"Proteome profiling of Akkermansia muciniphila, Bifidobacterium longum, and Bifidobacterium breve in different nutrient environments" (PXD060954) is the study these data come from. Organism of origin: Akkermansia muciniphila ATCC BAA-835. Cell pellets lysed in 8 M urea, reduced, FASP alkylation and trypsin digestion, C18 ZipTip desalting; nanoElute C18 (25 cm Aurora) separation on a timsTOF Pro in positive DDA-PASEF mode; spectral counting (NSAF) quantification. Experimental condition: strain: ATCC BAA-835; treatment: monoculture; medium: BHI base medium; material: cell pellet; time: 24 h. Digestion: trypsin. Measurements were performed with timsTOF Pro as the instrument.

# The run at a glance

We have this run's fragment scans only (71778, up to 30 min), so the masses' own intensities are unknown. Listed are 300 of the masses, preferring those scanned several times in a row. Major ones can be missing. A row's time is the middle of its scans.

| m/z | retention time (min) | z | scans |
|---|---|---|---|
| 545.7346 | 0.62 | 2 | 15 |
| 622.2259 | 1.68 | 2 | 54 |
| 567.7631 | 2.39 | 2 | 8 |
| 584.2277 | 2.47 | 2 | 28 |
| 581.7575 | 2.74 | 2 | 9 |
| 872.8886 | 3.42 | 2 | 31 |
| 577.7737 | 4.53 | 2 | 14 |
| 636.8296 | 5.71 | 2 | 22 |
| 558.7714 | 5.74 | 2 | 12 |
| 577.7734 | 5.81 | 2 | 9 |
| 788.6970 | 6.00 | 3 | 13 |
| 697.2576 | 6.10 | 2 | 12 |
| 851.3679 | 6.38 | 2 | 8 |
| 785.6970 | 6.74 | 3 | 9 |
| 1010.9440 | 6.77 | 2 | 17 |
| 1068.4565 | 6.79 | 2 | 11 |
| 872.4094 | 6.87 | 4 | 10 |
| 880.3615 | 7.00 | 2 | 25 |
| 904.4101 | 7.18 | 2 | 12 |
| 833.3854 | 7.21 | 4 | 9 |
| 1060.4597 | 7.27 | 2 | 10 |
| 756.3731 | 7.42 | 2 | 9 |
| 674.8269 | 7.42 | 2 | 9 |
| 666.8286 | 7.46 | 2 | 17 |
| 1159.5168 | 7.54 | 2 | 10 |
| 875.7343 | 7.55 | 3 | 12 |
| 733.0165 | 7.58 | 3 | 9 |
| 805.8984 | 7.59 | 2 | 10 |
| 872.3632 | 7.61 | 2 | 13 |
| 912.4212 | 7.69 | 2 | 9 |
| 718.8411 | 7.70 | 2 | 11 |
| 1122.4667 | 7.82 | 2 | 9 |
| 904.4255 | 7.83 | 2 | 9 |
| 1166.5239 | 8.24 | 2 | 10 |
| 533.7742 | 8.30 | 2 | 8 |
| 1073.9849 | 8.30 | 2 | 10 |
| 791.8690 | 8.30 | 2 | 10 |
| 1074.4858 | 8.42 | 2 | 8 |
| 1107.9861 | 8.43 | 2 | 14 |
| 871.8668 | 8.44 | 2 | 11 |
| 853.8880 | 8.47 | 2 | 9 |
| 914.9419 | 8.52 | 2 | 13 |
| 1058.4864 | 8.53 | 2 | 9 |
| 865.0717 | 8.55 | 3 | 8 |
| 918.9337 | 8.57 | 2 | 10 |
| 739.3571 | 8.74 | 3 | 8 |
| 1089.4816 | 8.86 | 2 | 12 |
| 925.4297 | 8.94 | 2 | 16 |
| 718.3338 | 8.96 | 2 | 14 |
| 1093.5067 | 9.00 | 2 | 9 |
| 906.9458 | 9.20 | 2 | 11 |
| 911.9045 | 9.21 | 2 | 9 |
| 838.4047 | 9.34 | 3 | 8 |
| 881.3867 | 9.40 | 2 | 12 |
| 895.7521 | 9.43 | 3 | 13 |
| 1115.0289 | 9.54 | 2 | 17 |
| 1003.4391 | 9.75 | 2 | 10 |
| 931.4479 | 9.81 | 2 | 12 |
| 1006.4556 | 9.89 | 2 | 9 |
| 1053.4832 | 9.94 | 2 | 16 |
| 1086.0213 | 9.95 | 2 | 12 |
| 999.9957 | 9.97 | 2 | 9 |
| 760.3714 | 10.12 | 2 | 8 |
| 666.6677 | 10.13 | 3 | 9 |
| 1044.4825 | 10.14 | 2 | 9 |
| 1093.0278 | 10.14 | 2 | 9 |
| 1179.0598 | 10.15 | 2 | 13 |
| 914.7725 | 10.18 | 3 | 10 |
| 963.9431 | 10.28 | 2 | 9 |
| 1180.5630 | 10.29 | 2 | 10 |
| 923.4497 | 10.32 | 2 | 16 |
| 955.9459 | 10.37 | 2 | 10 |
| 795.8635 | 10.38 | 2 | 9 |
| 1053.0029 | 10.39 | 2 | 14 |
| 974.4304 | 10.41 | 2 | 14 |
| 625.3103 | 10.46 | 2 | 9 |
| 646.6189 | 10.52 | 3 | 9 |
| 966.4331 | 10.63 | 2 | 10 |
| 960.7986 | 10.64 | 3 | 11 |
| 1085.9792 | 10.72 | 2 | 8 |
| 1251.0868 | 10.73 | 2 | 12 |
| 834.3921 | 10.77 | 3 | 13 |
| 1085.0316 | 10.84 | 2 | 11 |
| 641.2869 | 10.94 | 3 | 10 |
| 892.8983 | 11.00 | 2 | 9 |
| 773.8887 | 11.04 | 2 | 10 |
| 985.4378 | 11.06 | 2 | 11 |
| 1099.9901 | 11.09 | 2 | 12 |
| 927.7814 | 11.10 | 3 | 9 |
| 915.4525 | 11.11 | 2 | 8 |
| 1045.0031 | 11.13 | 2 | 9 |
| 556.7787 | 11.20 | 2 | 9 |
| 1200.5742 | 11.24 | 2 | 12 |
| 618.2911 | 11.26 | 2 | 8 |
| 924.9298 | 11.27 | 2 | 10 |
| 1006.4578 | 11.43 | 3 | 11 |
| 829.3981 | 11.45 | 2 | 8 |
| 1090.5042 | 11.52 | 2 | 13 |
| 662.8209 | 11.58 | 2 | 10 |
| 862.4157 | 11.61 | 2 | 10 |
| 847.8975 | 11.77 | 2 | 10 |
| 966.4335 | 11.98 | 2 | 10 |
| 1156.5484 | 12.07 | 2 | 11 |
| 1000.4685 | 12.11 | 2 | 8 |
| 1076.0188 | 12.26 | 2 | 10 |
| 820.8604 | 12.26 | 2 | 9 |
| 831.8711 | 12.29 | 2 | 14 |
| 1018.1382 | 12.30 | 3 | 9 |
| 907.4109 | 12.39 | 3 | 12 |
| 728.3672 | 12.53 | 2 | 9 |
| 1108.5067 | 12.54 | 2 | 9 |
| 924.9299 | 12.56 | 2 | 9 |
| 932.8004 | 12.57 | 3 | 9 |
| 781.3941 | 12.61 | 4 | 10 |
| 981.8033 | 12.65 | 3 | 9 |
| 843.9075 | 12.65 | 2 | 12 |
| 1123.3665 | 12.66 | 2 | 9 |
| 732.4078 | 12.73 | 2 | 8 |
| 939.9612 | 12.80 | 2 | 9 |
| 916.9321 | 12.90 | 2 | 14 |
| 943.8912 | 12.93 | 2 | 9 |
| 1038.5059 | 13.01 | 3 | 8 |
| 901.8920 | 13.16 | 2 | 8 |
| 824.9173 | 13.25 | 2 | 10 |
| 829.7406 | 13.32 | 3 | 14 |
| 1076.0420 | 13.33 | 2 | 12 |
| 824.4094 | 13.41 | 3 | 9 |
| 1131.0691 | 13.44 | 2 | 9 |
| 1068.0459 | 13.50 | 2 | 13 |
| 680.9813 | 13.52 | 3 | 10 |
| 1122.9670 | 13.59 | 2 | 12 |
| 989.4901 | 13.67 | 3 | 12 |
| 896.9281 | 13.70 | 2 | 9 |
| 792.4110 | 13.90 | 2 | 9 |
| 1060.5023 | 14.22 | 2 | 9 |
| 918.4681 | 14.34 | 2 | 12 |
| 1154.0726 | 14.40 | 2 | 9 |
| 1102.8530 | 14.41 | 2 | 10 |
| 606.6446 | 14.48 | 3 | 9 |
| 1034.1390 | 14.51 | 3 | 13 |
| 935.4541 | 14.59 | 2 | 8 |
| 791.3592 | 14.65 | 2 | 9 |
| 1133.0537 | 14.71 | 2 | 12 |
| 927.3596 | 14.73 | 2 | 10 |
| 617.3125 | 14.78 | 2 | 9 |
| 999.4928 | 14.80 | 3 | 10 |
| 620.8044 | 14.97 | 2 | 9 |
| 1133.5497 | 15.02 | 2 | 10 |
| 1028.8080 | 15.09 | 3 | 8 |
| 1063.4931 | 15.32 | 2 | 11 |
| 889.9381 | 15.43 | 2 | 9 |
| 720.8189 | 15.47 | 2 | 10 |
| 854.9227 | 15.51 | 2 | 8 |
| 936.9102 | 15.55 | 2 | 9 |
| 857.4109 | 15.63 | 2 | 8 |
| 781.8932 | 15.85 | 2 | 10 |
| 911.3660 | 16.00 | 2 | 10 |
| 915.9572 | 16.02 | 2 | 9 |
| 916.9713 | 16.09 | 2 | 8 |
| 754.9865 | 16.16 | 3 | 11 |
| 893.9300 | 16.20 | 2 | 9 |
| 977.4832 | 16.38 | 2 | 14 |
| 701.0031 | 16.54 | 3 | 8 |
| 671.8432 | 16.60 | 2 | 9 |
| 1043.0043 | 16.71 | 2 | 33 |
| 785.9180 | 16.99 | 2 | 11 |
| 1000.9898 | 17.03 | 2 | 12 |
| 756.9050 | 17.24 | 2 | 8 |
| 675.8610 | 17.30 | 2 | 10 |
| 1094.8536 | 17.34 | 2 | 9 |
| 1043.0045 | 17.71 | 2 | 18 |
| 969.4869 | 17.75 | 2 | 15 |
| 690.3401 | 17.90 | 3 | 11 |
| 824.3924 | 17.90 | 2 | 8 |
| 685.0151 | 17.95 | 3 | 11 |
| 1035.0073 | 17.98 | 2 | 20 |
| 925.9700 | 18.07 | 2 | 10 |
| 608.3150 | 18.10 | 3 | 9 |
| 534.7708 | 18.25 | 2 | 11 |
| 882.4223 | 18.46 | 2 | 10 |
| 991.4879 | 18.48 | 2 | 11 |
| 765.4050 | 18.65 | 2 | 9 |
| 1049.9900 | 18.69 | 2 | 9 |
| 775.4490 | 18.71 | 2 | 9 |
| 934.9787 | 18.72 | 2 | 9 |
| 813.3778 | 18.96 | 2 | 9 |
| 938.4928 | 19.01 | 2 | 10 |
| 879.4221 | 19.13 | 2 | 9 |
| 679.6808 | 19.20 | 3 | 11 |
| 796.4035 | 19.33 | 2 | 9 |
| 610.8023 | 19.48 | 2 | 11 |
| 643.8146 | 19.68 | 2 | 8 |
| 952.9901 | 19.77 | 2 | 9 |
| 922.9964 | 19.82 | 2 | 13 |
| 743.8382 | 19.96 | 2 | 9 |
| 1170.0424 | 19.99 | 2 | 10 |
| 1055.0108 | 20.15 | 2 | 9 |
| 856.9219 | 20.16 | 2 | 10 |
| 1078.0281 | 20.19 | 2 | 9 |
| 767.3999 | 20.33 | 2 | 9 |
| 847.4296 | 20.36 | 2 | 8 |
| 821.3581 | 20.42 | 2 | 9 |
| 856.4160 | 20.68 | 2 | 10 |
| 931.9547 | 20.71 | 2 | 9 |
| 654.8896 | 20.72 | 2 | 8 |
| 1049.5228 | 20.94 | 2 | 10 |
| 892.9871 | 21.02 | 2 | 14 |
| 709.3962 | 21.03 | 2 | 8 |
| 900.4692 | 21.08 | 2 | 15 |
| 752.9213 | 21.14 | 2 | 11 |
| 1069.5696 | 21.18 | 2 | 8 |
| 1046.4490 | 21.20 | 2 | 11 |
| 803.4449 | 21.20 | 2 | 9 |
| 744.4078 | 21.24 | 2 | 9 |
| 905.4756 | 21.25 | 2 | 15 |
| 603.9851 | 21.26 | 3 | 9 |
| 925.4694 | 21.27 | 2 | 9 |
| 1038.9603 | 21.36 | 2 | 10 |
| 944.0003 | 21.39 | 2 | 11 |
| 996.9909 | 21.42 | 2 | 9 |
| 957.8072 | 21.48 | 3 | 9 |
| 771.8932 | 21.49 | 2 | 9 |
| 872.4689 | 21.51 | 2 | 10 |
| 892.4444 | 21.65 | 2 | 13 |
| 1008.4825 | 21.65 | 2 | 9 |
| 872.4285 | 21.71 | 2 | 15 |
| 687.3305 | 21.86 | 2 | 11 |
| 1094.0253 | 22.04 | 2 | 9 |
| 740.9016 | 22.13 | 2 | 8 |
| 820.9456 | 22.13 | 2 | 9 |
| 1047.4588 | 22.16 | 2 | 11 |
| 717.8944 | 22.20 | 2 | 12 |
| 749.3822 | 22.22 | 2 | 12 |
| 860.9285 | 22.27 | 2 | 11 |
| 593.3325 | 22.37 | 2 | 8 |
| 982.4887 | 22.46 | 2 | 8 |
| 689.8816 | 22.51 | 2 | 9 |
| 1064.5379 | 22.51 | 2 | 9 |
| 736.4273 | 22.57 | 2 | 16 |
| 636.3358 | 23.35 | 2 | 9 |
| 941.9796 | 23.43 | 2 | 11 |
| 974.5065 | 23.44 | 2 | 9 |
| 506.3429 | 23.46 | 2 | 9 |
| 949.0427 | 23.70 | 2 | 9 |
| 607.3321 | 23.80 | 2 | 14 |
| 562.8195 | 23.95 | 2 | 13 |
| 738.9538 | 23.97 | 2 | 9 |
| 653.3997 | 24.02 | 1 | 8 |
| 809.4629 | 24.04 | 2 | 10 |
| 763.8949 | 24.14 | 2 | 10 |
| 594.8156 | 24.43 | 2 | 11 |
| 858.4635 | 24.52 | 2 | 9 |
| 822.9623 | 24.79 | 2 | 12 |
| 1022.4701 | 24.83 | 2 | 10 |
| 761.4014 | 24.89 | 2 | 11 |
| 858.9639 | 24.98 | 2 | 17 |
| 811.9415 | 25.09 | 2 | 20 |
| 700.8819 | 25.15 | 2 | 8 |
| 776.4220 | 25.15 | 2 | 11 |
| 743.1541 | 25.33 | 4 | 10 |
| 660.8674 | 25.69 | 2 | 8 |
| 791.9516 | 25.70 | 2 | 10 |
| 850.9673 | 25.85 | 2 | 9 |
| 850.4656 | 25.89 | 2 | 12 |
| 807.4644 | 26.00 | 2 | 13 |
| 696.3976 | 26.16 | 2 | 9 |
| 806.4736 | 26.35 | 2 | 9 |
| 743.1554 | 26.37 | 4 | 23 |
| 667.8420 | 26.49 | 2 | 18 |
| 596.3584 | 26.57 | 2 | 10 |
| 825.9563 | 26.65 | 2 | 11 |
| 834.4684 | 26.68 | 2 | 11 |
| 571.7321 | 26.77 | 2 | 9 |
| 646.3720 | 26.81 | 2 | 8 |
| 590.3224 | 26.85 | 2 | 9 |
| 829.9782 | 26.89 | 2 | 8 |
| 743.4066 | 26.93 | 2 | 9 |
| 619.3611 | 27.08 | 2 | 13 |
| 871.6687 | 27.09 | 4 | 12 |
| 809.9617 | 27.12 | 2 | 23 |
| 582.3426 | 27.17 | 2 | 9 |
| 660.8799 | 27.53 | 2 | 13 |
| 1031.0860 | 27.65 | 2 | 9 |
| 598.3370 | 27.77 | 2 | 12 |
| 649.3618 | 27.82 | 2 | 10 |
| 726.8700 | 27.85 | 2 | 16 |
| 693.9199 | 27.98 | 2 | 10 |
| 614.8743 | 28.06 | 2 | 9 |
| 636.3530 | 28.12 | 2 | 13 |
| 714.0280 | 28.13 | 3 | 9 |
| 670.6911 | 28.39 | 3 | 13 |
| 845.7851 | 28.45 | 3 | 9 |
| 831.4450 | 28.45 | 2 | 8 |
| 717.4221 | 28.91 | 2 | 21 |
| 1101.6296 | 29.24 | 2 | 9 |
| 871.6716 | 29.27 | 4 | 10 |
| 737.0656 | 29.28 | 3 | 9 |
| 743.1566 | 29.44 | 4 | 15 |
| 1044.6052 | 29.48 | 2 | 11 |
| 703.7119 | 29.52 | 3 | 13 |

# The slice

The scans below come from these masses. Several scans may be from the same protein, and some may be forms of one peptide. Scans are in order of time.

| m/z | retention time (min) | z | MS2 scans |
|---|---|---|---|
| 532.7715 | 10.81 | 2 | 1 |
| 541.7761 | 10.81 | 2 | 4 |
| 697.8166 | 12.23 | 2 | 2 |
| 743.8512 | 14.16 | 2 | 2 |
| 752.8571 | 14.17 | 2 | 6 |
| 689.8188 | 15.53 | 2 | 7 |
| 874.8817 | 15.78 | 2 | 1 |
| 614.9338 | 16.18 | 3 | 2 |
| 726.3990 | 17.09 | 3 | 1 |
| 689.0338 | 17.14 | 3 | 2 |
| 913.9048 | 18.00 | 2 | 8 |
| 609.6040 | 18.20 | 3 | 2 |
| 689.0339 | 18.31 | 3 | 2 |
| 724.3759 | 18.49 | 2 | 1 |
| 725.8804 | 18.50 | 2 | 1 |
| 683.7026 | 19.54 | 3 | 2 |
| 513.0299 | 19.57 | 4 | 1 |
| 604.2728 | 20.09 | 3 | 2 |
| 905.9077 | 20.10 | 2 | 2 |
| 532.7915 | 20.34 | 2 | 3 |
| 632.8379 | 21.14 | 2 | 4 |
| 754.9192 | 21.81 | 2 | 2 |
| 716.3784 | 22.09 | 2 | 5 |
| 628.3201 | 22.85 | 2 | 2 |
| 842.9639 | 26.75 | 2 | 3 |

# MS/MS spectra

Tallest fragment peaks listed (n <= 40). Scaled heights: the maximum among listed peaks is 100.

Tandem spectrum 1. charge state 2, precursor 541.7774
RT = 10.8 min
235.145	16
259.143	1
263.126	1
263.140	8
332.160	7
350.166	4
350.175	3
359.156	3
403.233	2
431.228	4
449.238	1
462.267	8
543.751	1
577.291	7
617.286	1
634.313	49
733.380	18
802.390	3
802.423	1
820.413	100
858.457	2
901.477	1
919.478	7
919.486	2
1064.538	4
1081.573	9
Identified fragments: 462.267: y4, 577.291: y5, 634.313: y6, 733.380: y7, 820.413: y8, 919.486: y9, 263.140: b2, 449.238: b4, 617.286: y6-NH3, 901.477: y9-H2O, 332.160: b3-H2O, 431.228: b4-H2O, 235.145: a2, 359.156: int(SVGD)
Candidate sequences: {"YVSVGDSVTR": "99%"}
From: Peptidase M42 family protein (Amuc_0867, B2UQG5)

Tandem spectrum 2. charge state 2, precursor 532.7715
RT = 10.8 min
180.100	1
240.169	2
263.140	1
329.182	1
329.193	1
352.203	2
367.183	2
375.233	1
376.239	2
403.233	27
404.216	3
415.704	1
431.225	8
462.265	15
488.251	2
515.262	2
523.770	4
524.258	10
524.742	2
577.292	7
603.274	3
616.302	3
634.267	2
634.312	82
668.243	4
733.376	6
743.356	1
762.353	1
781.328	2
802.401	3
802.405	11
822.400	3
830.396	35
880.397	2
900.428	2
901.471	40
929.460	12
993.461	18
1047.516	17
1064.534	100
Relative to scan 1, the neutral mass is about 18.01 Da lighter. Recurring here: scan 1's b2, y4, y5, y6 and y7. Shifted by that mass: scan 1's b4 to 431.225, y8 to 802.405, y9 to 901.471.
Identified fragments: 375.233: y3, 462.265: y4, 577.292: y5, 634.312: y6, 733.376: y7, 802.405: y8, 901.471: y9, 263.140: b2, 431.225: b4, 488.251: b5, 603.274: b6, 616.302: y6-H2O, 403.233: a4, 523.770: precursor-H2O^2, 524.258: precursor-NH3^2, 1064.534: precursor
Candidate sequences: {"YVS[Dehydrated]VGDSVTR": "90%"}
From: Peptidase M42 family protein (Amuc_0867, B2UQG5)

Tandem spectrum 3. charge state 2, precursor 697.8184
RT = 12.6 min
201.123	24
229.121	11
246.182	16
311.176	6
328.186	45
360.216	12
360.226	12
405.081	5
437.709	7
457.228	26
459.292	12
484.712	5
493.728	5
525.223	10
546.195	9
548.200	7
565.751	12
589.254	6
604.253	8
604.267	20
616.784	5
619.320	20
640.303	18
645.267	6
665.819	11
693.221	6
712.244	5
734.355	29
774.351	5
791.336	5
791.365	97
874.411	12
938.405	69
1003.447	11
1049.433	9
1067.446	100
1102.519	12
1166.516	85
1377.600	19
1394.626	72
Identified fragments: 246.182: y2, 360.226: y3, 459.292: y4, 619.320: y5, 734.355: y6, 791.365: y7, 938.405: y8, 1067.446: y9, 1166.516: y10, 640.303: y11^2, 229.121: b2, 328.186: b3, 457.228: b4, 604.267: b5, 774.351: y7-NH3, 874.411: y8-CH4SO, 1003.447: y9-CH4SO, 1049.433: y9-H2O, 525.223: y9-H2O^2, 1102.519: y10-CH4SO, 201.123: a2, 665.819: precursor-CH4SO^2, 1394.626: precursor
Candidate sequences: {"DLVEM[Oxidation]GDC[Carbamidomethyl]VNVK": "99%"}
From: Peptidase M42 family protein (Amuc_0867, B2UQG5)

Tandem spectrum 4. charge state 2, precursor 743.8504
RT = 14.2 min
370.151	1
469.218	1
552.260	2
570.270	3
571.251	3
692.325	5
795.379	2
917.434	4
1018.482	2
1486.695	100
Identified fragments: no assignments
Candidate sequences: unknown

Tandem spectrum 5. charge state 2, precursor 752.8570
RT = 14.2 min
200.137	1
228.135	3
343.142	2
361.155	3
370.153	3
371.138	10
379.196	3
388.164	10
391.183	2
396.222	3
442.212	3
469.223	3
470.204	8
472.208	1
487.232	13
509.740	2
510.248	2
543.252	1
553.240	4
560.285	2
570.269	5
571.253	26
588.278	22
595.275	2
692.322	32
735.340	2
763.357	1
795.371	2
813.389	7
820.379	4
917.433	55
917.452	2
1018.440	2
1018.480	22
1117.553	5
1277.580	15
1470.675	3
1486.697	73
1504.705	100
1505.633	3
Identified fragments: 391.183: y3, 595.275: y5, 692.322: y6, 763.357: y7, 820.379: y8, 917.433: y9, 1018.480: y10, 509.740: y10^2, 1117.553: y11, 1277.580: y12, 228.135: b2, 388.164: b3, 487.232: b4, 588.278: b5, 813.389: b8, 370.153: b3-H2O, 371.138: b3-NH3, 469.223: b4-H2O, 470.204: b4-NH3, 570.269: b5-H2O, 571.253: b5-NH3, 795.371: b8-H2O, 200.137: a2, 560.285: a5, 1504.705: precursor, 343.142: int(C[Carbamidomethyl]VT-H2O), 361.155: int(C[Carbamidomethyl]VT)
Candidate sequences: {"QVC[Carbamidomethyl]VTPGAPGFEDK": "99%"}
From: Peptidase M42 family protein (Amuc_0867, B2UQG5)

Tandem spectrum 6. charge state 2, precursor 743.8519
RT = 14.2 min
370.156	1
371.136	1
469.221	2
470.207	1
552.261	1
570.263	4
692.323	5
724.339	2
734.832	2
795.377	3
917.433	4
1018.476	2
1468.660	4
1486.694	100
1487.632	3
Identified fragments: 692.323: y6, 917.433: y9, 570.263: b5, 724.339: b7, 795.377: b8, 370.156: b3-H2O, 371.136: b3-NH3, 469.221: b4-H2O, 470.207: b4-NH3, 552.261: b5-H2O, 734.832: precursor-H2O^2, 1486.694: precursor
Candidate sequences: {"QVC[Carbamidomethyl]VT[Dehydrated]PGAPGFEDK": "30%"}
From: Peptidase M42 family protein (Amuc_0867, B2UQG5), if the peptide is right

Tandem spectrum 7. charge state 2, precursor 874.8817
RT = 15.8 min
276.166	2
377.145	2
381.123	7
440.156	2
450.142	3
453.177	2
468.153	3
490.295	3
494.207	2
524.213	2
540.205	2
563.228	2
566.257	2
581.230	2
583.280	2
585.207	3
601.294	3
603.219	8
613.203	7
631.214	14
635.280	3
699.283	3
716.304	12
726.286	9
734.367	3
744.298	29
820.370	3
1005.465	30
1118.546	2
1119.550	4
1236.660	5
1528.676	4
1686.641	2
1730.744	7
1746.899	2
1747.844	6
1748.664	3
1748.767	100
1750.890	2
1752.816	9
Identified fragments: no assignments
Candidate sequences: not identified

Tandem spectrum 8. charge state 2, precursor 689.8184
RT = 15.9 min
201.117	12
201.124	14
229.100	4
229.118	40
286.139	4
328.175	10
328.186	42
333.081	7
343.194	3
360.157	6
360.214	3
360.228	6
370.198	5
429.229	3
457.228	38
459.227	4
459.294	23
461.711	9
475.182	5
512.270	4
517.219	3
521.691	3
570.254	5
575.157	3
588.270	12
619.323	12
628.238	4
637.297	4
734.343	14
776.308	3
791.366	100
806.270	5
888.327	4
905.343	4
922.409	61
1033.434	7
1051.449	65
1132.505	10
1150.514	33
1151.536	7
Against scan 3, this peptide measures about 16.00 Da lighter. Recurring here: that scan's b2, b3, b4, y3, y4, y5, y6 and y7. Moved by the same mass: that scan's b5 to 588.270, y8 to 922.409, y9 to 1051.449, y10 to 1150.514.
Identified fragments: 360.228: y3, 459.294: y4, 619.323: y5, 734.343: y6, 791.366: y7, 922.409: y8, 461.711: y8^2, 1051.449: y9, 1150.514: y10, 229.118: b2, 328.186: b3, 457.228: b4, 588.270: b5, 343.194: y3-NH3, 1033.434: y9-H2O, 517.219: y9-H2O^2, 1132.505: y10-H2O, 570.254: b5-H2O, 201.124: a2, 360.157: int(VEM)
Candidate sequences: {"DLVEMGDC[Carbamidomethyl]VNVK": "99%"}
From: Peptidase M42 family protein (Amuc_0867, B2UQG5)

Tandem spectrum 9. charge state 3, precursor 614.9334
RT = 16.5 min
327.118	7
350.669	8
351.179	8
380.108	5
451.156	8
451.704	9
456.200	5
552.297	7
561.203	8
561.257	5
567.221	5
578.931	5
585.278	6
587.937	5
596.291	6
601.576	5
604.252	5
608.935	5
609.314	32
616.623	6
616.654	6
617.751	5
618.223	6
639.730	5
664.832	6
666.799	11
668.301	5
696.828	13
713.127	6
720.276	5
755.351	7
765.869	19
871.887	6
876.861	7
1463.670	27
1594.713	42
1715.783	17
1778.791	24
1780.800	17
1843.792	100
Identified fragments: 552.297: y4, 609.314: y5, 696.828: y12^2, 1463.670: y13, 561.203: b10^2, 617.751: b11^2, 608.935: precursor-H2O^3
Candidate sequences: {"TMM[Oxidation]AAAHM[Oxidation]DEIGFMVR": "55%", "TM[Oxidation]MAAAHM[Oxidation]DEIGFMVR": "35%"}
From: Peptidase M42 family protein (Amuc_0867, B2UQG5)

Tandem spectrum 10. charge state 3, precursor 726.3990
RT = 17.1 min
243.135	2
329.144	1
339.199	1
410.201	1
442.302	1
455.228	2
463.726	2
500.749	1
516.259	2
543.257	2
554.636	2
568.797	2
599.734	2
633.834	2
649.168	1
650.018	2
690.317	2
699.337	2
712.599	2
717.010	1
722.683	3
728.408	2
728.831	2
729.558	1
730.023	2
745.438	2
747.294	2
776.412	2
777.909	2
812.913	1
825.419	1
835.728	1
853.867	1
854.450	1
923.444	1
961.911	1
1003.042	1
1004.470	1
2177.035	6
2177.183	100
Identified fragments: 690.317: y6, 463.726: y8^2, 568.797: y10^2, 776.412: y14^2, 854.450: y16^2, 455.228: y4-NH3, 339.199: b3-H2O, 2177.183: precursor
Candidate sequences: {"KDLIGVMGVKPIHVMSPAER": "90%"}
From: Peptidase M42 family protein (Amuc_0867, B2UQG5)

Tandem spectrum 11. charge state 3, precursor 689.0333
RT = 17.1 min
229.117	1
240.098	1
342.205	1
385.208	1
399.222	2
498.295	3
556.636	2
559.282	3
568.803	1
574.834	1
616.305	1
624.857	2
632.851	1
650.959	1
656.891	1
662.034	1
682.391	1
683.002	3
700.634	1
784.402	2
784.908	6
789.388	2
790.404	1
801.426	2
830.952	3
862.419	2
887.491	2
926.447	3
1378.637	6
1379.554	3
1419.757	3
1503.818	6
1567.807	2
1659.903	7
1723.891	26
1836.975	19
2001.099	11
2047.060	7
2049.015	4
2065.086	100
Identified fragments: 559.282: y5, 789.388: y7, 926.447: y8, 568.803: y10^2, 632.851: y11^2, 1567.807: y14, 784.402: y14^2, 1723.891: y16, 1836.975: y17, 229.117: b2, 342.205: b3, 399.222: b4, 498.295: b5, 801.426: b8, 1659.903: y16-CH4SO, 2065.086: precursor
Candidate sequences: {"DLIGVM[Oxidation]GVKPIHVMSPAER": "99%"}
From: Peptidase M42 family protein (Amuc_0867, B2UQG5)

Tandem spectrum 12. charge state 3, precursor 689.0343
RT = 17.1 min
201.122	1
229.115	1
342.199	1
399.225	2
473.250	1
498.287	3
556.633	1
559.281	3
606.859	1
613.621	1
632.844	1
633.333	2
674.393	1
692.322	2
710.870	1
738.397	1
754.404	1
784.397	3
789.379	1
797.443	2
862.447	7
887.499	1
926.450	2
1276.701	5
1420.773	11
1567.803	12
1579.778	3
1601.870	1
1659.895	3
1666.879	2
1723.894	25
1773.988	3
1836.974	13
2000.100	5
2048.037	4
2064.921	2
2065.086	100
The same precursor as scan 11 and at about the same time. The peaks in common include scan 11's y5, y7, y8, y11^2, y14, y14^2, y16 and y17.
Identified fragments: 559.281: y5, 789.379: y7, 926.450: y8, 632.844: y11^2, 1420.773: y13, 1567.803: y14, 784.397: y14^2, 1666.879: y15, 1723.894: y16, 862.447: y16^2, 1836.974: y17, 229.115: b2, 342.199: b3, 399.225: b4, 498.287: b5, 1276.701: b12, 797.443: b15^2, 1659.895: y16-CH4SO, 201.122: a2, 2065.086: precursor
Candidate sequences: {"DLIGVM[Oxidation]GVKPIHVMSPAER": "99%"}
From: Peptidase M42 family protein (Amuc_0867, B2UQG5)

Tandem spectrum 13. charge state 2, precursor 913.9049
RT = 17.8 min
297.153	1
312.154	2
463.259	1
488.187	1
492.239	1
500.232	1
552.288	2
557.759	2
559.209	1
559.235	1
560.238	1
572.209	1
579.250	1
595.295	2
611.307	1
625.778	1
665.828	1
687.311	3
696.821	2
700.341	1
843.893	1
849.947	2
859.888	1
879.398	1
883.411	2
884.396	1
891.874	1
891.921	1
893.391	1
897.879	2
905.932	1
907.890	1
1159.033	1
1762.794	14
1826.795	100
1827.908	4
Identified fragments: 552.288: y4, 625.778: y10^2, 696.821: y12^2, 559.235: b6-H2O, 1826.795: precursor
Candidate sequences: {"TMMAAAHM[Oxidation]DEIGFMVR": "55%"}
From: Peptidase M42 family protein (Amuc_0867, B2UQG5), if the peptide is right

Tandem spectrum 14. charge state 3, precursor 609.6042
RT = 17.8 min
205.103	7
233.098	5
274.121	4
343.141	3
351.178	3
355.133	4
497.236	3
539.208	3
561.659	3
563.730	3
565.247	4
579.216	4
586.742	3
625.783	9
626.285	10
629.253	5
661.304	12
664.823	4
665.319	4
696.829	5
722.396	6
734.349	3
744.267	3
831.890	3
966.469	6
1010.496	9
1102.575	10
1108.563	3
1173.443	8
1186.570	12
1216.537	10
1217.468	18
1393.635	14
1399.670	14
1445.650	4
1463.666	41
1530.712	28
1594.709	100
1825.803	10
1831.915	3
Identified fragments: 722.396: y6, 966.469: y8, 625.783: y10^2, 661.304: y11^2, 696.829: y12^2, 1463.666: y13, 1594.709: y14, 233.098: b2, 1186.570: y10-CH4SO, 664.823: y12-CH4SO^2, 1399.670: y13-CH4SO, 1445.650: y13-H2O, 1530.712: y14-CH4SO, 629.253: b12-H2O^2, 205.103: a2, 274.121: int(MAA), 351.178: int(AAAH), 626.285: y10^2 M+1, 665.319: y12-CH4SO^2 M+1
Candidate sequences: {"TMMAAAHM[Oxidation]DEIGFMVR": "90%"}
From: Peptidase M42 family protein (Amuc_0867, B2UQG5)

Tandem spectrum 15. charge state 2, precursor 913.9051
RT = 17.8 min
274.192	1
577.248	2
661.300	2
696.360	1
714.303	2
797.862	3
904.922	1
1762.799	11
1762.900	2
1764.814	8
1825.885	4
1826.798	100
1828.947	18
Identified fragments: 274.192: y2, 661.300: y11^2, 797.862: y14^2, 577.248: b6, 714.303: b7, 1826.798: precursor
Candidate sequences: {"TMMAAAHM[Oxidation]DEIGFMVR": "60%", "TMMAAAHMDEIGFM[Oxidation]VR": "30%"}
From: Peptidase M42 family protein (Amuc_0867, B2UQG5)

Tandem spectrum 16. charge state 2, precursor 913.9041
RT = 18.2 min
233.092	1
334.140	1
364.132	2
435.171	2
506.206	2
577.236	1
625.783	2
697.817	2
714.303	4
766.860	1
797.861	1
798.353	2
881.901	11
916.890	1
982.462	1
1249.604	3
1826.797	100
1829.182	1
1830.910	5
Identified fragments: 982.462: y8, 625.783: y10^2, 797.861: y14^2, 233.092: b2, 364.132: b3, 435.171: b4, 506.206: b5, 577.236: b6, 714.303: b7, 881.901: precursor-CH4SO^2, 1826.797: precursor
Candidate sequences: {"TMMAAAHMDEIGFM[Oxidation]VR": "85%"}
From: Peptidase M42 family protein (Amuc_0867, B2UQG5)

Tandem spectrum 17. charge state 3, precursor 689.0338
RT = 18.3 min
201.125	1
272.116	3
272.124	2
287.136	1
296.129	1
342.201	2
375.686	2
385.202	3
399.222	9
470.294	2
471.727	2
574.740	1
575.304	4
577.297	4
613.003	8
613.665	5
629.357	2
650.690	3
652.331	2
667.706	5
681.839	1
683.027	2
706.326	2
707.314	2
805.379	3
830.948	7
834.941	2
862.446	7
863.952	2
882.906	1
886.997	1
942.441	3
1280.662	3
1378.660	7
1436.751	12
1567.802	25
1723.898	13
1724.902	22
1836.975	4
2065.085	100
The same precursor as scan 12. A modification may sit on another residue here, which would move the fragments between the two sites. Recurring here: scan 12's b3, b4, y14, y16, y16^2 and y17.
Identified fragments: 706.326: y6, 805.379: y7, 942.441: y8, 471.727: y8^2, 1280.662: y11, 1436.751: y13, 1567.802: y14, 1723.898: y16, 862.446: y16^2, 575.304: y16^3, 1836.975: y17, 650.690: y18^3, 342.201: b3, 399.222: b4, 287.136: y2-NH3, 201.125: a2, 683.027: precursor-H2O^3, 2065.085: precursor, 1724.902: y16 M+1
Candidate sequences: {"DLIGVMGVKPIHVM[Oxidation]SPAER": "99%"}
From: Peptidase M42 family protein (Amuc_0867, B2UQG5)

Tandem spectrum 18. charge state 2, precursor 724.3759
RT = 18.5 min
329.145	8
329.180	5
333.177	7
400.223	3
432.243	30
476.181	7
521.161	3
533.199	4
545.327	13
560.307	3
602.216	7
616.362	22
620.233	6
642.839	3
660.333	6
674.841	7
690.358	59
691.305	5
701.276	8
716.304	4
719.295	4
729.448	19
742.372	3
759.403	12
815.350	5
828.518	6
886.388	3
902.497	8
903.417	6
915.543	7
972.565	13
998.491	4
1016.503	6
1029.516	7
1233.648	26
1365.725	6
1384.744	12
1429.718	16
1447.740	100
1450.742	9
Identified fragments: 333.177: y3, 432.243: y4, 545.327: y5, 616.362: y6, 729.448: y7, 828.518: y8, 915.543: y9, 972.565: y10, 560.307: y11^2, 1233.648: y12, 674.841: y13^2, 329.145: b3, 476.181: b4, 533.199: b5, 620.233: b6, 719.295: b7, 903.417: b9, 1016.503: b10, 642.839: y13-CH4SO^2, 602.216: b6-H2O, 815.350: b8-NH3, 886.388: b9-NH3, 998.491: b10-H2O, 691.305: a7, 1447.740: precursor
Candidate sequences: {"VDNM[Oxidation]GSVIAIVEGK": "99%"}
From: Peptidase M42 family protein (Amuc_0867, B2UQG5)
Another precursor seems to contribute: TNLAM[Oxidation]LVPPASYR (2+, m/z 724.88): 329.180: b3, 660.333: b6, 690.358: y6, 759.403: b7

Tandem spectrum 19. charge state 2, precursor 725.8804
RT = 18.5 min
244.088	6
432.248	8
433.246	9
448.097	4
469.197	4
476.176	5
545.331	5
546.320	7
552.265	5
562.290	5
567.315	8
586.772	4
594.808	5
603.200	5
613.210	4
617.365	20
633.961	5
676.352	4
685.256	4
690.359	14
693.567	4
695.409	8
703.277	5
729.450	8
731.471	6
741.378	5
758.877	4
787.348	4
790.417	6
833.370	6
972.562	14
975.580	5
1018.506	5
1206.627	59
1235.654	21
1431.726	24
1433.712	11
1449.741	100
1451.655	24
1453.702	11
Identified fragments: 432.248: y4, 545.331: y5, 729.450: y7, 972.562: y10, 476.176: b4, 603.200: b6-NH3
Candidate sequences: {"VDNM[Oxidation]GSVIAIVEGK as its M+3 isotope": "80%"}
From: Peptidase M42 family protein (Amuc_0867, B2UQG5), if the peptide is right

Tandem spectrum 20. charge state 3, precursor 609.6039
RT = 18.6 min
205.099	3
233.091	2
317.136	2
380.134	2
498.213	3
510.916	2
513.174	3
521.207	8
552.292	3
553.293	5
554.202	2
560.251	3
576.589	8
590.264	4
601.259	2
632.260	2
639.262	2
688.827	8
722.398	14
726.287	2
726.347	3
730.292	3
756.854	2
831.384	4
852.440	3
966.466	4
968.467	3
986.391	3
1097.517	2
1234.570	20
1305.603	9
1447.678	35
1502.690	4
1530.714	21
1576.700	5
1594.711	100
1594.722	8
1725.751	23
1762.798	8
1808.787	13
The same precursor as scan 14. A modification may sit on another residue here, which would move the fragments between the two sites. Shared peaks include that scan's b2, y6, y8 and y14.
Identified fragments: 552.292: y4, 722.398: y6, 966.466: y8, 1097.517: y9, 1234.570: y10, 1305.603: y11, 688.827: y12^2, 1447.678: y13, 1594.722: y14, 1725.751: y15, 233.091: b2, 380.134: b3, 730.292: b7, 1530.714: y14-CH4SO, 1576.700: y14-H2O, 205.099: a2, 513.174: int(HMDE)
Candidate sequences: {"TMM[Oxidation]AAAHMDEIGFMVR": "85%", "TM[Oxidation]MAAAHMDEIGFMVR": "10%"}
From: Peptidase M42 family protein (Amuc_0867, B2UQG5)

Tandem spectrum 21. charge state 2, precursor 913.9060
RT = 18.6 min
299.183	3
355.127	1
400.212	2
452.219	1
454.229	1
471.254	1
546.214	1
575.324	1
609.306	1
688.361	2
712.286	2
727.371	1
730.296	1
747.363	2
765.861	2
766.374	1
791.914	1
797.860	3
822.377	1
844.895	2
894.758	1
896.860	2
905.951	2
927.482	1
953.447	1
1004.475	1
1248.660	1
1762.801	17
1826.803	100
Identified fragments: 609.306: y5, 797.860: y14^2, 730.296: b7, 765.861: y14-CH4SO^2, 712.286: b7-H2O, 1826.803: precursor
Candidate sequences: {"TMM[Oxidation]AAAHMDEIGFMVR": "55%"}
From: Peptidase M42 family protein (Amuc_0867, B2UQG5), if the peptide is right

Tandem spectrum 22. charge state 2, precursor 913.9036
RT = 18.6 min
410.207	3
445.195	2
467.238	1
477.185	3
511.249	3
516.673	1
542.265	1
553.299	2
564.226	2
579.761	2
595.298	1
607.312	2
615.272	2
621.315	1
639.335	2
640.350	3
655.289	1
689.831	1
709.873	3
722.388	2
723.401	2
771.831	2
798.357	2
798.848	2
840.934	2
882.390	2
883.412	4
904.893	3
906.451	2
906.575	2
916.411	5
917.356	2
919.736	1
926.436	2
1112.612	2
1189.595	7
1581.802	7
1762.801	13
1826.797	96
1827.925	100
Identified fragments: 722.388: y6, 904.893: precursor-H2O^2, 1826.797: precursor
Candidate sequences: {"TMMAAAHM[Oxidation]DEIGFMVR": "40%", "TMM[Oxidation]AAAHMDEIGFMVR": "5%", "TM[Oxidation]MAAAHMDEIGFMVR": "5%"}
From: Peptidase M42 family protein (Amuc_0867, B2UQG5), if the peptide is right

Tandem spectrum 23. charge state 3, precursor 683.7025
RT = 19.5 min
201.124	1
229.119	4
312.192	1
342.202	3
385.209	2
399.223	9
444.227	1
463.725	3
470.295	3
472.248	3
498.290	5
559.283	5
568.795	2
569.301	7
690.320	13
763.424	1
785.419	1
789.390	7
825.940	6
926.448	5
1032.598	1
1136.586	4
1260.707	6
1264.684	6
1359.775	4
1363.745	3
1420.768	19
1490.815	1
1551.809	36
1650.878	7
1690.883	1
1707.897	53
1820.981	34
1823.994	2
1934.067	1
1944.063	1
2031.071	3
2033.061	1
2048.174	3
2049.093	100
Against scan 11, the neutral mass is about 15.99 Da lighter. Recurring here: that scan's b2, b3, b4, b5, y5, y7, y8 and y10^2. Moved by the same mass: scan 11's b8 to 785.419, y14 to 1551.809, y16 to 1707.897, y17 to 1820.981.
Identified fragments: 472.248: y4, 559.283: y5, 690.320: y6, 789.390: y7, 926.448: y8, 463.725: y8^2, 1136.586: y10, 568.795: y10^2, 1264.684: y11, 1363.745: y12, 1420.768: y13, 1551.809: y14, 1650.878: y15, 825.940: y15^2, 1707.897: y16, 1820.981: y17, 1934.067: y18, 229.119: b2, 342.202: b3, 399.223: b4, 498.290: b5, 785.419: b8, 1260.707: b12, 1359.775: b13, 1490.815: b14, 1690.883: y16-NH3, 201.124: a2, 470.295: a5, 2049.093: precursor
Candidate sequences: {"DLIGVMGVKPIHVMSPAER": "99%"}
From: Peptidase M42 family protein (Amuc_0867, B2UQG5)

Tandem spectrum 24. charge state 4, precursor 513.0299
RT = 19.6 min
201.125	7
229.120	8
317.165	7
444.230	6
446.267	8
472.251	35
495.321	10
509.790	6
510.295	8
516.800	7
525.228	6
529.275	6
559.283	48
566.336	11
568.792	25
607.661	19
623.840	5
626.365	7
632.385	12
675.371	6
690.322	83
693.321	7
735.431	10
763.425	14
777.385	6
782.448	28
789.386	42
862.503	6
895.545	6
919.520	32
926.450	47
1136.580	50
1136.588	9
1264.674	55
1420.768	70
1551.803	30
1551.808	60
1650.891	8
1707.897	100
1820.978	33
The same neutral mass as scan 23, in a different charge state and at about the same time. The peaks in common include that scan's y10, y10^2, y11, y13, y14, y15, y16 and y17.
Identified fragments: 472.251: y4, 559.283: y5, 690.322: y6, 789.386: y7, 926.450: y8, 1136.588: y10, 568.792: y10^2, 1264.674: y11, 1420.768: y13, 1551.808: y14, 1650.891: y15, 1707.897: y16, 1820.978: y17, 607.661: y17^3, 229.120: b2, 623.840: y11-H2O^2, 201.125: a2
Candidate sequences: {"DLIGVMGVKPIHVMSPAER": "99%"}
From: Peptidase M42 family protein (Amuc_0867, B2UQG5)

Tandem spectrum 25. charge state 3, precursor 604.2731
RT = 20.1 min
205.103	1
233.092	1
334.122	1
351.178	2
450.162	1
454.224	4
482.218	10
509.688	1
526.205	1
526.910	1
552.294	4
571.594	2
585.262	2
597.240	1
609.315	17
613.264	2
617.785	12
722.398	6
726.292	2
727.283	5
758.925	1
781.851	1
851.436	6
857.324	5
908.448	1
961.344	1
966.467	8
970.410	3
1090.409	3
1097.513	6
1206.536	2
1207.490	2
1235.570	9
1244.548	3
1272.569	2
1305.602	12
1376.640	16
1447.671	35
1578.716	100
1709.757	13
Relative to scan 20, the neutral mass is about 15.99 Da lighter. Recurring here: that scan's b2, y4, y6, y8, y9, y11 and y13. Moved by the same mass: that scan's y14 to 1578.716, y15 to 1709.757.
Identified fragments: 552.294: y4, 609.315: y5, 722.398: y6, 851.436: y7, 966.467: y8, 1097.513: y9, 617.785: y10^2, 1305.602: y11, 1376.640: y12, 1447.671: y13, 1578.716: y14, 526.910: y14^3, 1709.757: y15, 233.092: b2, 205.103: a2, 334.122: int(MMA), 351.178: int(AAAH)
Candidate sequences: {"TMMAAAHMDEIGFMVR": "99%"}
From: Peptidase M42 family protein (Amuc_0867, B2UQG5)

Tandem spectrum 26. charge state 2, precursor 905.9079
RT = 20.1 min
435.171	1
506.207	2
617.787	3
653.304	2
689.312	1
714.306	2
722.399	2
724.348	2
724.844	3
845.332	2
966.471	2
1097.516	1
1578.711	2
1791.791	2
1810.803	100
The same neutral mass as scan 25, in a different charge state and at about the same time. Shared peaks include scan 25's y6, y8, y9, y10^2 and y14.
Identified fragments: 722.399: y6, 966.471: y8, 1097.516: y9, 617.787: y10^2, 653.304: y11^2, 724.348: y13^2, 1578.711: y14, 435.171: b4, 506.207: b5, 714.306: b7, 845.332: b8, 1810.803: precursor
Candidate sequences: {"TMMAAAHMDEIGFMVR": "99%"}
From: Peptidase M42 family protein (Amuc_0867, B2UQG5)

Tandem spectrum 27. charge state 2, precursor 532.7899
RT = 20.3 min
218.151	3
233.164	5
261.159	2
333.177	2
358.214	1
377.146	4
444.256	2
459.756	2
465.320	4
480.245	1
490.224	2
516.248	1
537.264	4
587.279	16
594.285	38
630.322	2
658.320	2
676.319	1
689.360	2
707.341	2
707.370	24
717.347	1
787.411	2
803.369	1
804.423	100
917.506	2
Identified fragments: 218.151: y2, 333.177: y3, 480.245: y4, 537.264: y5, 594.285: y6, 707.370: y7, 804.423: y8, 917.506: y9, 261.159: b2, 358.214: b3, 689.360: y7-H2O, 233.164: a2, 377.146: int(GGFD), 587.279: int(PLGGFD)
Candidate sequences: {"FLPLGGFDAK": "99%"}
From: Peptidase M42 family protein (Amuc_0867, B2UQG5)

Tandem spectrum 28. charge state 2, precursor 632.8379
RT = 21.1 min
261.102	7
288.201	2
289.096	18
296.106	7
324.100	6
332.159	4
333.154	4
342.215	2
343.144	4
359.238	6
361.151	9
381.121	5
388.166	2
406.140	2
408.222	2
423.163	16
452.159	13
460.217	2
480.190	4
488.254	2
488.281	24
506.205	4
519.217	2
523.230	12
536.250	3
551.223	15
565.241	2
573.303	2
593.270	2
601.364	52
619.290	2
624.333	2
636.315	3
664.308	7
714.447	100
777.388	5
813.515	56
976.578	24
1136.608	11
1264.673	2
Identified fragments: 288.201: y2, 359.238: y3, 488.281: y4, 601.364: y5, 714.447: y6, 813.515: y7, 976.578: y8, 1136.608: y9, 289.096: b3, 452.159: b4, 551.223: b5, 664.308: b6, 777.388: b7, 342.215: y3-NH3, 261.102: a3, 523.230: a5, 636.315: a6, 1264.673: precursor, 296.106: int(C[Carbamidomethyl]Y-CO), 324.100: int(C[Carbamidomethyl]Y), 381.121: int(GC[Carbamidomethyl]Y), 480.190: int(GC[Carbamidomethyl]YV), 536.250: int(C[Carbamidomethyl]YVL)
Candidate sequences: {"AGC[Carbamidomethyl]YVLIEALR": "99%"}
From: Peptidase M42 family protein (Amuc_0867, B2UQG5)

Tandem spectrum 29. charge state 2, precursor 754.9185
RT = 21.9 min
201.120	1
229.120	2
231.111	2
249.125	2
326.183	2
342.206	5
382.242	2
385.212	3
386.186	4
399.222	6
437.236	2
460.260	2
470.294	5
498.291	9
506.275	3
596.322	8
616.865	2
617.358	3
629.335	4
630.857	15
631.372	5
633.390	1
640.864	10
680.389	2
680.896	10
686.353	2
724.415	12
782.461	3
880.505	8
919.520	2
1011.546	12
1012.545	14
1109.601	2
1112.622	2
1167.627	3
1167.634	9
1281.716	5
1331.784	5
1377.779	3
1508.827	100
Against scan 23, the neutral mass is about 540.26 Da lighter. The peaks in common include scan 23's b2, b3, b4 and b5. Shifted by that mass: that scan's y7 to 249.125 (y2 here), y8 to 386.186 (y3 here), y10 to 596.322 (y5 here), y11 to 724.415 (y6 here), y13 to 880.505 (y8 here).
Identified fragments: 249.125: y2, 386.186: y3, 596.322: y5, 724.415: y6, 880.505: y8, 1011.546: y9, 506.275: y9^2, 1167.634: y11, 640.864: y12^2, 229.120: b2, 342.206: b3, 399.222: b4, 498.291: b5, 629.335: b6, 686.353: b7, 630.857: b12^2, 680.389: b13^2, 201.120: a2, 470.294: a5, 1508.827: precursor, 382.242: int(GVKP), 1012.545: y9 M+1
Candidate sequences: {"DLIGVMGVKPIHVM": "99%"}
From: Peptidase M42 family protein (Amuc_0867, B2UQG5)

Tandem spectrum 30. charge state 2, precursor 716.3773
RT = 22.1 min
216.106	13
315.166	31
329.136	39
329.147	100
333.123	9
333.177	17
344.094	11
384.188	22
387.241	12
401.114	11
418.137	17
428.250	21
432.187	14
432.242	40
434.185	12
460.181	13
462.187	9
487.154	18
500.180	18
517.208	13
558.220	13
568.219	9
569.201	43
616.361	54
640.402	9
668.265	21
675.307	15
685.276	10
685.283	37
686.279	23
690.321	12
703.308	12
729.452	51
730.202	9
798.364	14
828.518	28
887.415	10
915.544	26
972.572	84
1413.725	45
Relative to scan 18, the neutral mass is about 16.00 Da lighter. Shared peaks include scan 18's b3, y3, y4, y6, y7, y8, y9 and y10. Shifted by that mass: that scan's b4 to 460.181, b5 to 517.208, b7 to 703.308, b9 to 887.415.
Identified fragments: 333.177: y3, 432.242: y4, 616.361: y6, 729.452: y7, 828.518: y8, 915.544: y9, 972.572: y10, 329.147: b3, 460.181: b4, 517.208: b5, 703.308: b7, 887.415: b9, 315.166: y3-H2O, 500.180: b5-NH3, 686.279: b7-NH3, 432.187: a4, 418.137: int(DNMG)
Candidate sequences: {"VDNMGSVIAIVEGK": "99%"}
From: Peptidase M42 family protein (Amuc_0867, B2UQG5)

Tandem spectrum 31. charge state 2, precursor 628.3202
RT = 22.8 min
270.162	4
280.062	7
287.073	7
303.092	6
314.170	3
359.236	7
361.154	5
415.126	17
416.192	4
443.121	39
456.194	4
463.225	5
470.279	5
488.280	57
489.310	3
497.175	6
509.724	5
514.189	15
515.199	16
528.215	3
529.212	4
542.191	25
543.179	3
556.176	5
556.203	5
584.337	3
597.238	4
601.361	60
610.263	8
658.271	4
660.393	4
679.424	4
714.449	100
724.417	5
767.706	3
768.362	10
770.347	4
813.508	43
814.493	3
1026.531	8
Compared with scan 28, this peptide measures about 9.04 Da lighter. Shared peaks include scan 28's y3, y4, y5, y6 and y7. Moved by the same mass: that scan's b3 to 280.062, b4 to 443.121, b5 to 542.191, b7 to 768.362.
Identified fragments: 359.236: y3, 488.280: y4, 601.361: y5, 714.449: y6, 813.508: y7, 280.062: b3, 443.121: b4, 542.191: b5, 768.362: b7, 470.279: y4-H2O, 584.337: y5-NH3, 415.126: a4, 314.170: int(IEA)
Candidate sequences: {"AGC[Trioxidation]YVLIEALR": "85%"}
From: Peptidase M42 family protein (Amuc_0867, B2UQG5)

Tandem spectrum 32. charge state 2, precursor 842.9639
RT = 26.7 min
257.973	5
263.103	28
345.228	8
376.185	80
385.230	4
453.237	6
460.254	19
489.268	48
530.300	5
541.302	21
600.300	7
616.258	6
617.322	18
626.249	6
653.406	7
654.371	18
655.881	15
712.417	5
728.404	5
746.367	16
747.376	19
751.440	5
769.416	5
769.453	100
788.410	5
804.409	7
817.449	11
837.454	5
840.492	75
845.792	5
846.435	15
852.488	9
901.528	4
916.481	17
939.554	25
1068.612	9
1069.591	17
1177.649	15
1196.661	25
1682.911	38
Identified fragments: 345.228: y3, 460.254: y4, 769.453: y7, 385.230: y7^2, 840.492: y8, 939.554: y9, 1068.612: y10, 1196.661: y11, 263.103: b2, 376.185: b3, 489.268: b4, 617.322: b5, 746.367: b6, 916.481: b8, 541.302: y5-H2O, 751.440: y7-H2O, 600.300: b5-NH3
Candidate sequences: {"DFIIQEVAPLVDAVR": "99%"}
From: Peptidase M42 family protein (Amuc_0867, B2UQG5)

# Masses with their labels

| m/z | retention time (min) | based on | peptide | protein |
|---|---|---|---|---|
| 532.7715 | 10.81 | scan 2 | YVS[Dehydrated]VGDSVTR | Peptidase M42 family protein (B2UQG5) |
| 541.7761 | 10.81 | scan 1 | YVSVGDSVTR | Peptidase M42 family protein (B2UQG5) |
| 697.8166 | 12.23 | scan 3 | DLVEM[Oxidation]GDC[Carbamidomethyl]VNVK | Peptidase M42 family protein (B2UQG5) |
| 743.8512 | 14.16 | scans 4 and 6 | QVC[Carbamidomethyl]VT[Dehydrated]PGAPGFEDK (only a guess) | Peptidase M42 family protein (B2UQG5), if the peptide is right |
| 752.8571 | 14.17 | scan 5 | QVC[Carbamidomethyl]VTPGAPGFEDK | Peptidase M42 family protein (B2UQG5) |
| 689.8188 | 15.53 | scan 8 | DLVEMGDC[Carbamidomethyl]VNVK | Peptidase M42 family protein (B2UQG5) |
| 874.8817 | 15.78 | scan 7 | unassigned | - |
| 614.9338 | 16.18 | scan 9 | TMM[Oxidation]AAAHM[Oxidation]DEIGFMVR (site uncertain) | Peptidase M42 family protein (B2UQG5) |
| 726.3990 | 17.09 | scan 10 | KDLIGVMGVKPIHVMSPAER | Peptidase M42 family protein (B2UQG5) |
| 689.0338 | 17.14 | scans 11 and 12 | DLIGVM[Oxidation]GVKPIHVMSPAER | Peptidase M42 family protein (B2UQG5) |
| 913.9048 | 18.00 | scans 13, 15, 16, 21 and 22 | TMMAAAHMDEIGFM[Oxidation]VR | Peptidase M42 family protein (B2UQG5) |
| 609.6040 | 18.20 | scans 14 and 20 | TMMAAAHM[Oxidation]DEIGFMVR | Peptidase M42 family protein (B2UQG5) |
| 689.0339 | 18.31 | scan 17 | DLIGVMGVKPIHVM[Oxidation]SPAER | Peptidase M42 family protein (B2UQG5) |
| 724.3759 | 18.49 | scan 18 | VDNM[Oxidation]GSVIAIVEGK | Peptidase M42 family protein (B2UQG5) |
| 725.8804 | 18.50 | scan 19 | VDNM[Oxidation]GSVIAIVEGK as its M+3 isotope (uncertain) | Peptidase M42 family protein (B2UQG5), if the peptide is right |
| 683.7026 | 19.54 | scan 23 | DLIGVMGVKPIHVMSPAER | Peptidase M42 family protein (B2UQG5) |
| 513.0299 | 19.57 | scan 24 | DLIGVMGVKPIHVMSPAER | Peptidase M42 family protein (B2UQG5) |
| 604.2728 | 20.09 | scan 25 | TMMAAAHMDEIGFMVR | Peptidase M42 family protein (B2UQG5) |
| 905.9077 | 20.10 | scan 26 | TMMAAAHMDEIGFMVR | Peptidase M42 family protein (B2UQG5) |
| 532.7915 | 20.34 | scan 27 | FLPLGGFDAK | Peptidase M42 family protein (B2UQG5) |
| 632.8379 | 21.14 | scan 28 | AGC[Carbamidomethyl]YVLIEALR | Peptidase M42 family protein (B2UQG5) |
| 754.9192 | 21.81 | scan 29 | DLIGVMGVKPIHVM | Peptidase M42 family protein (B2UQG5) |
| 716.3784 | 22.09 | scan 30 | VDNMGSVIAIVEGK | Peptidase M42 family protein (B2UQG5) |
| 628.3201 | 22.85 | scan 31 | AGC[Trioxidation]YVLIEALR | Peptidase M42 family protein (B2UQG5) |
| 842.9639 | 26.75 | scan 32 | DFIIQEVAPLVDAVR | Peptidase M42 family protein (B2UQG5) |

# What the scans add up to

- Scans 1, 2, 3, 5, 8, 9, 10, 11, 12, 14, 15, 16, 17, 18, 20, 23, 24, 25, 26, 27, 28, 29, 30, 31 and 32: 11 peptides of Peptidase M42 family protein (Amuc_0867, B2UQG5). These scans cover residues 8-21, 24-52, 57-72, 82-91, 104-123, 146-155, 158-169 and 175-185 of its 382 residues. Scans 6, 13, 19, 21 and 22 may belong here too.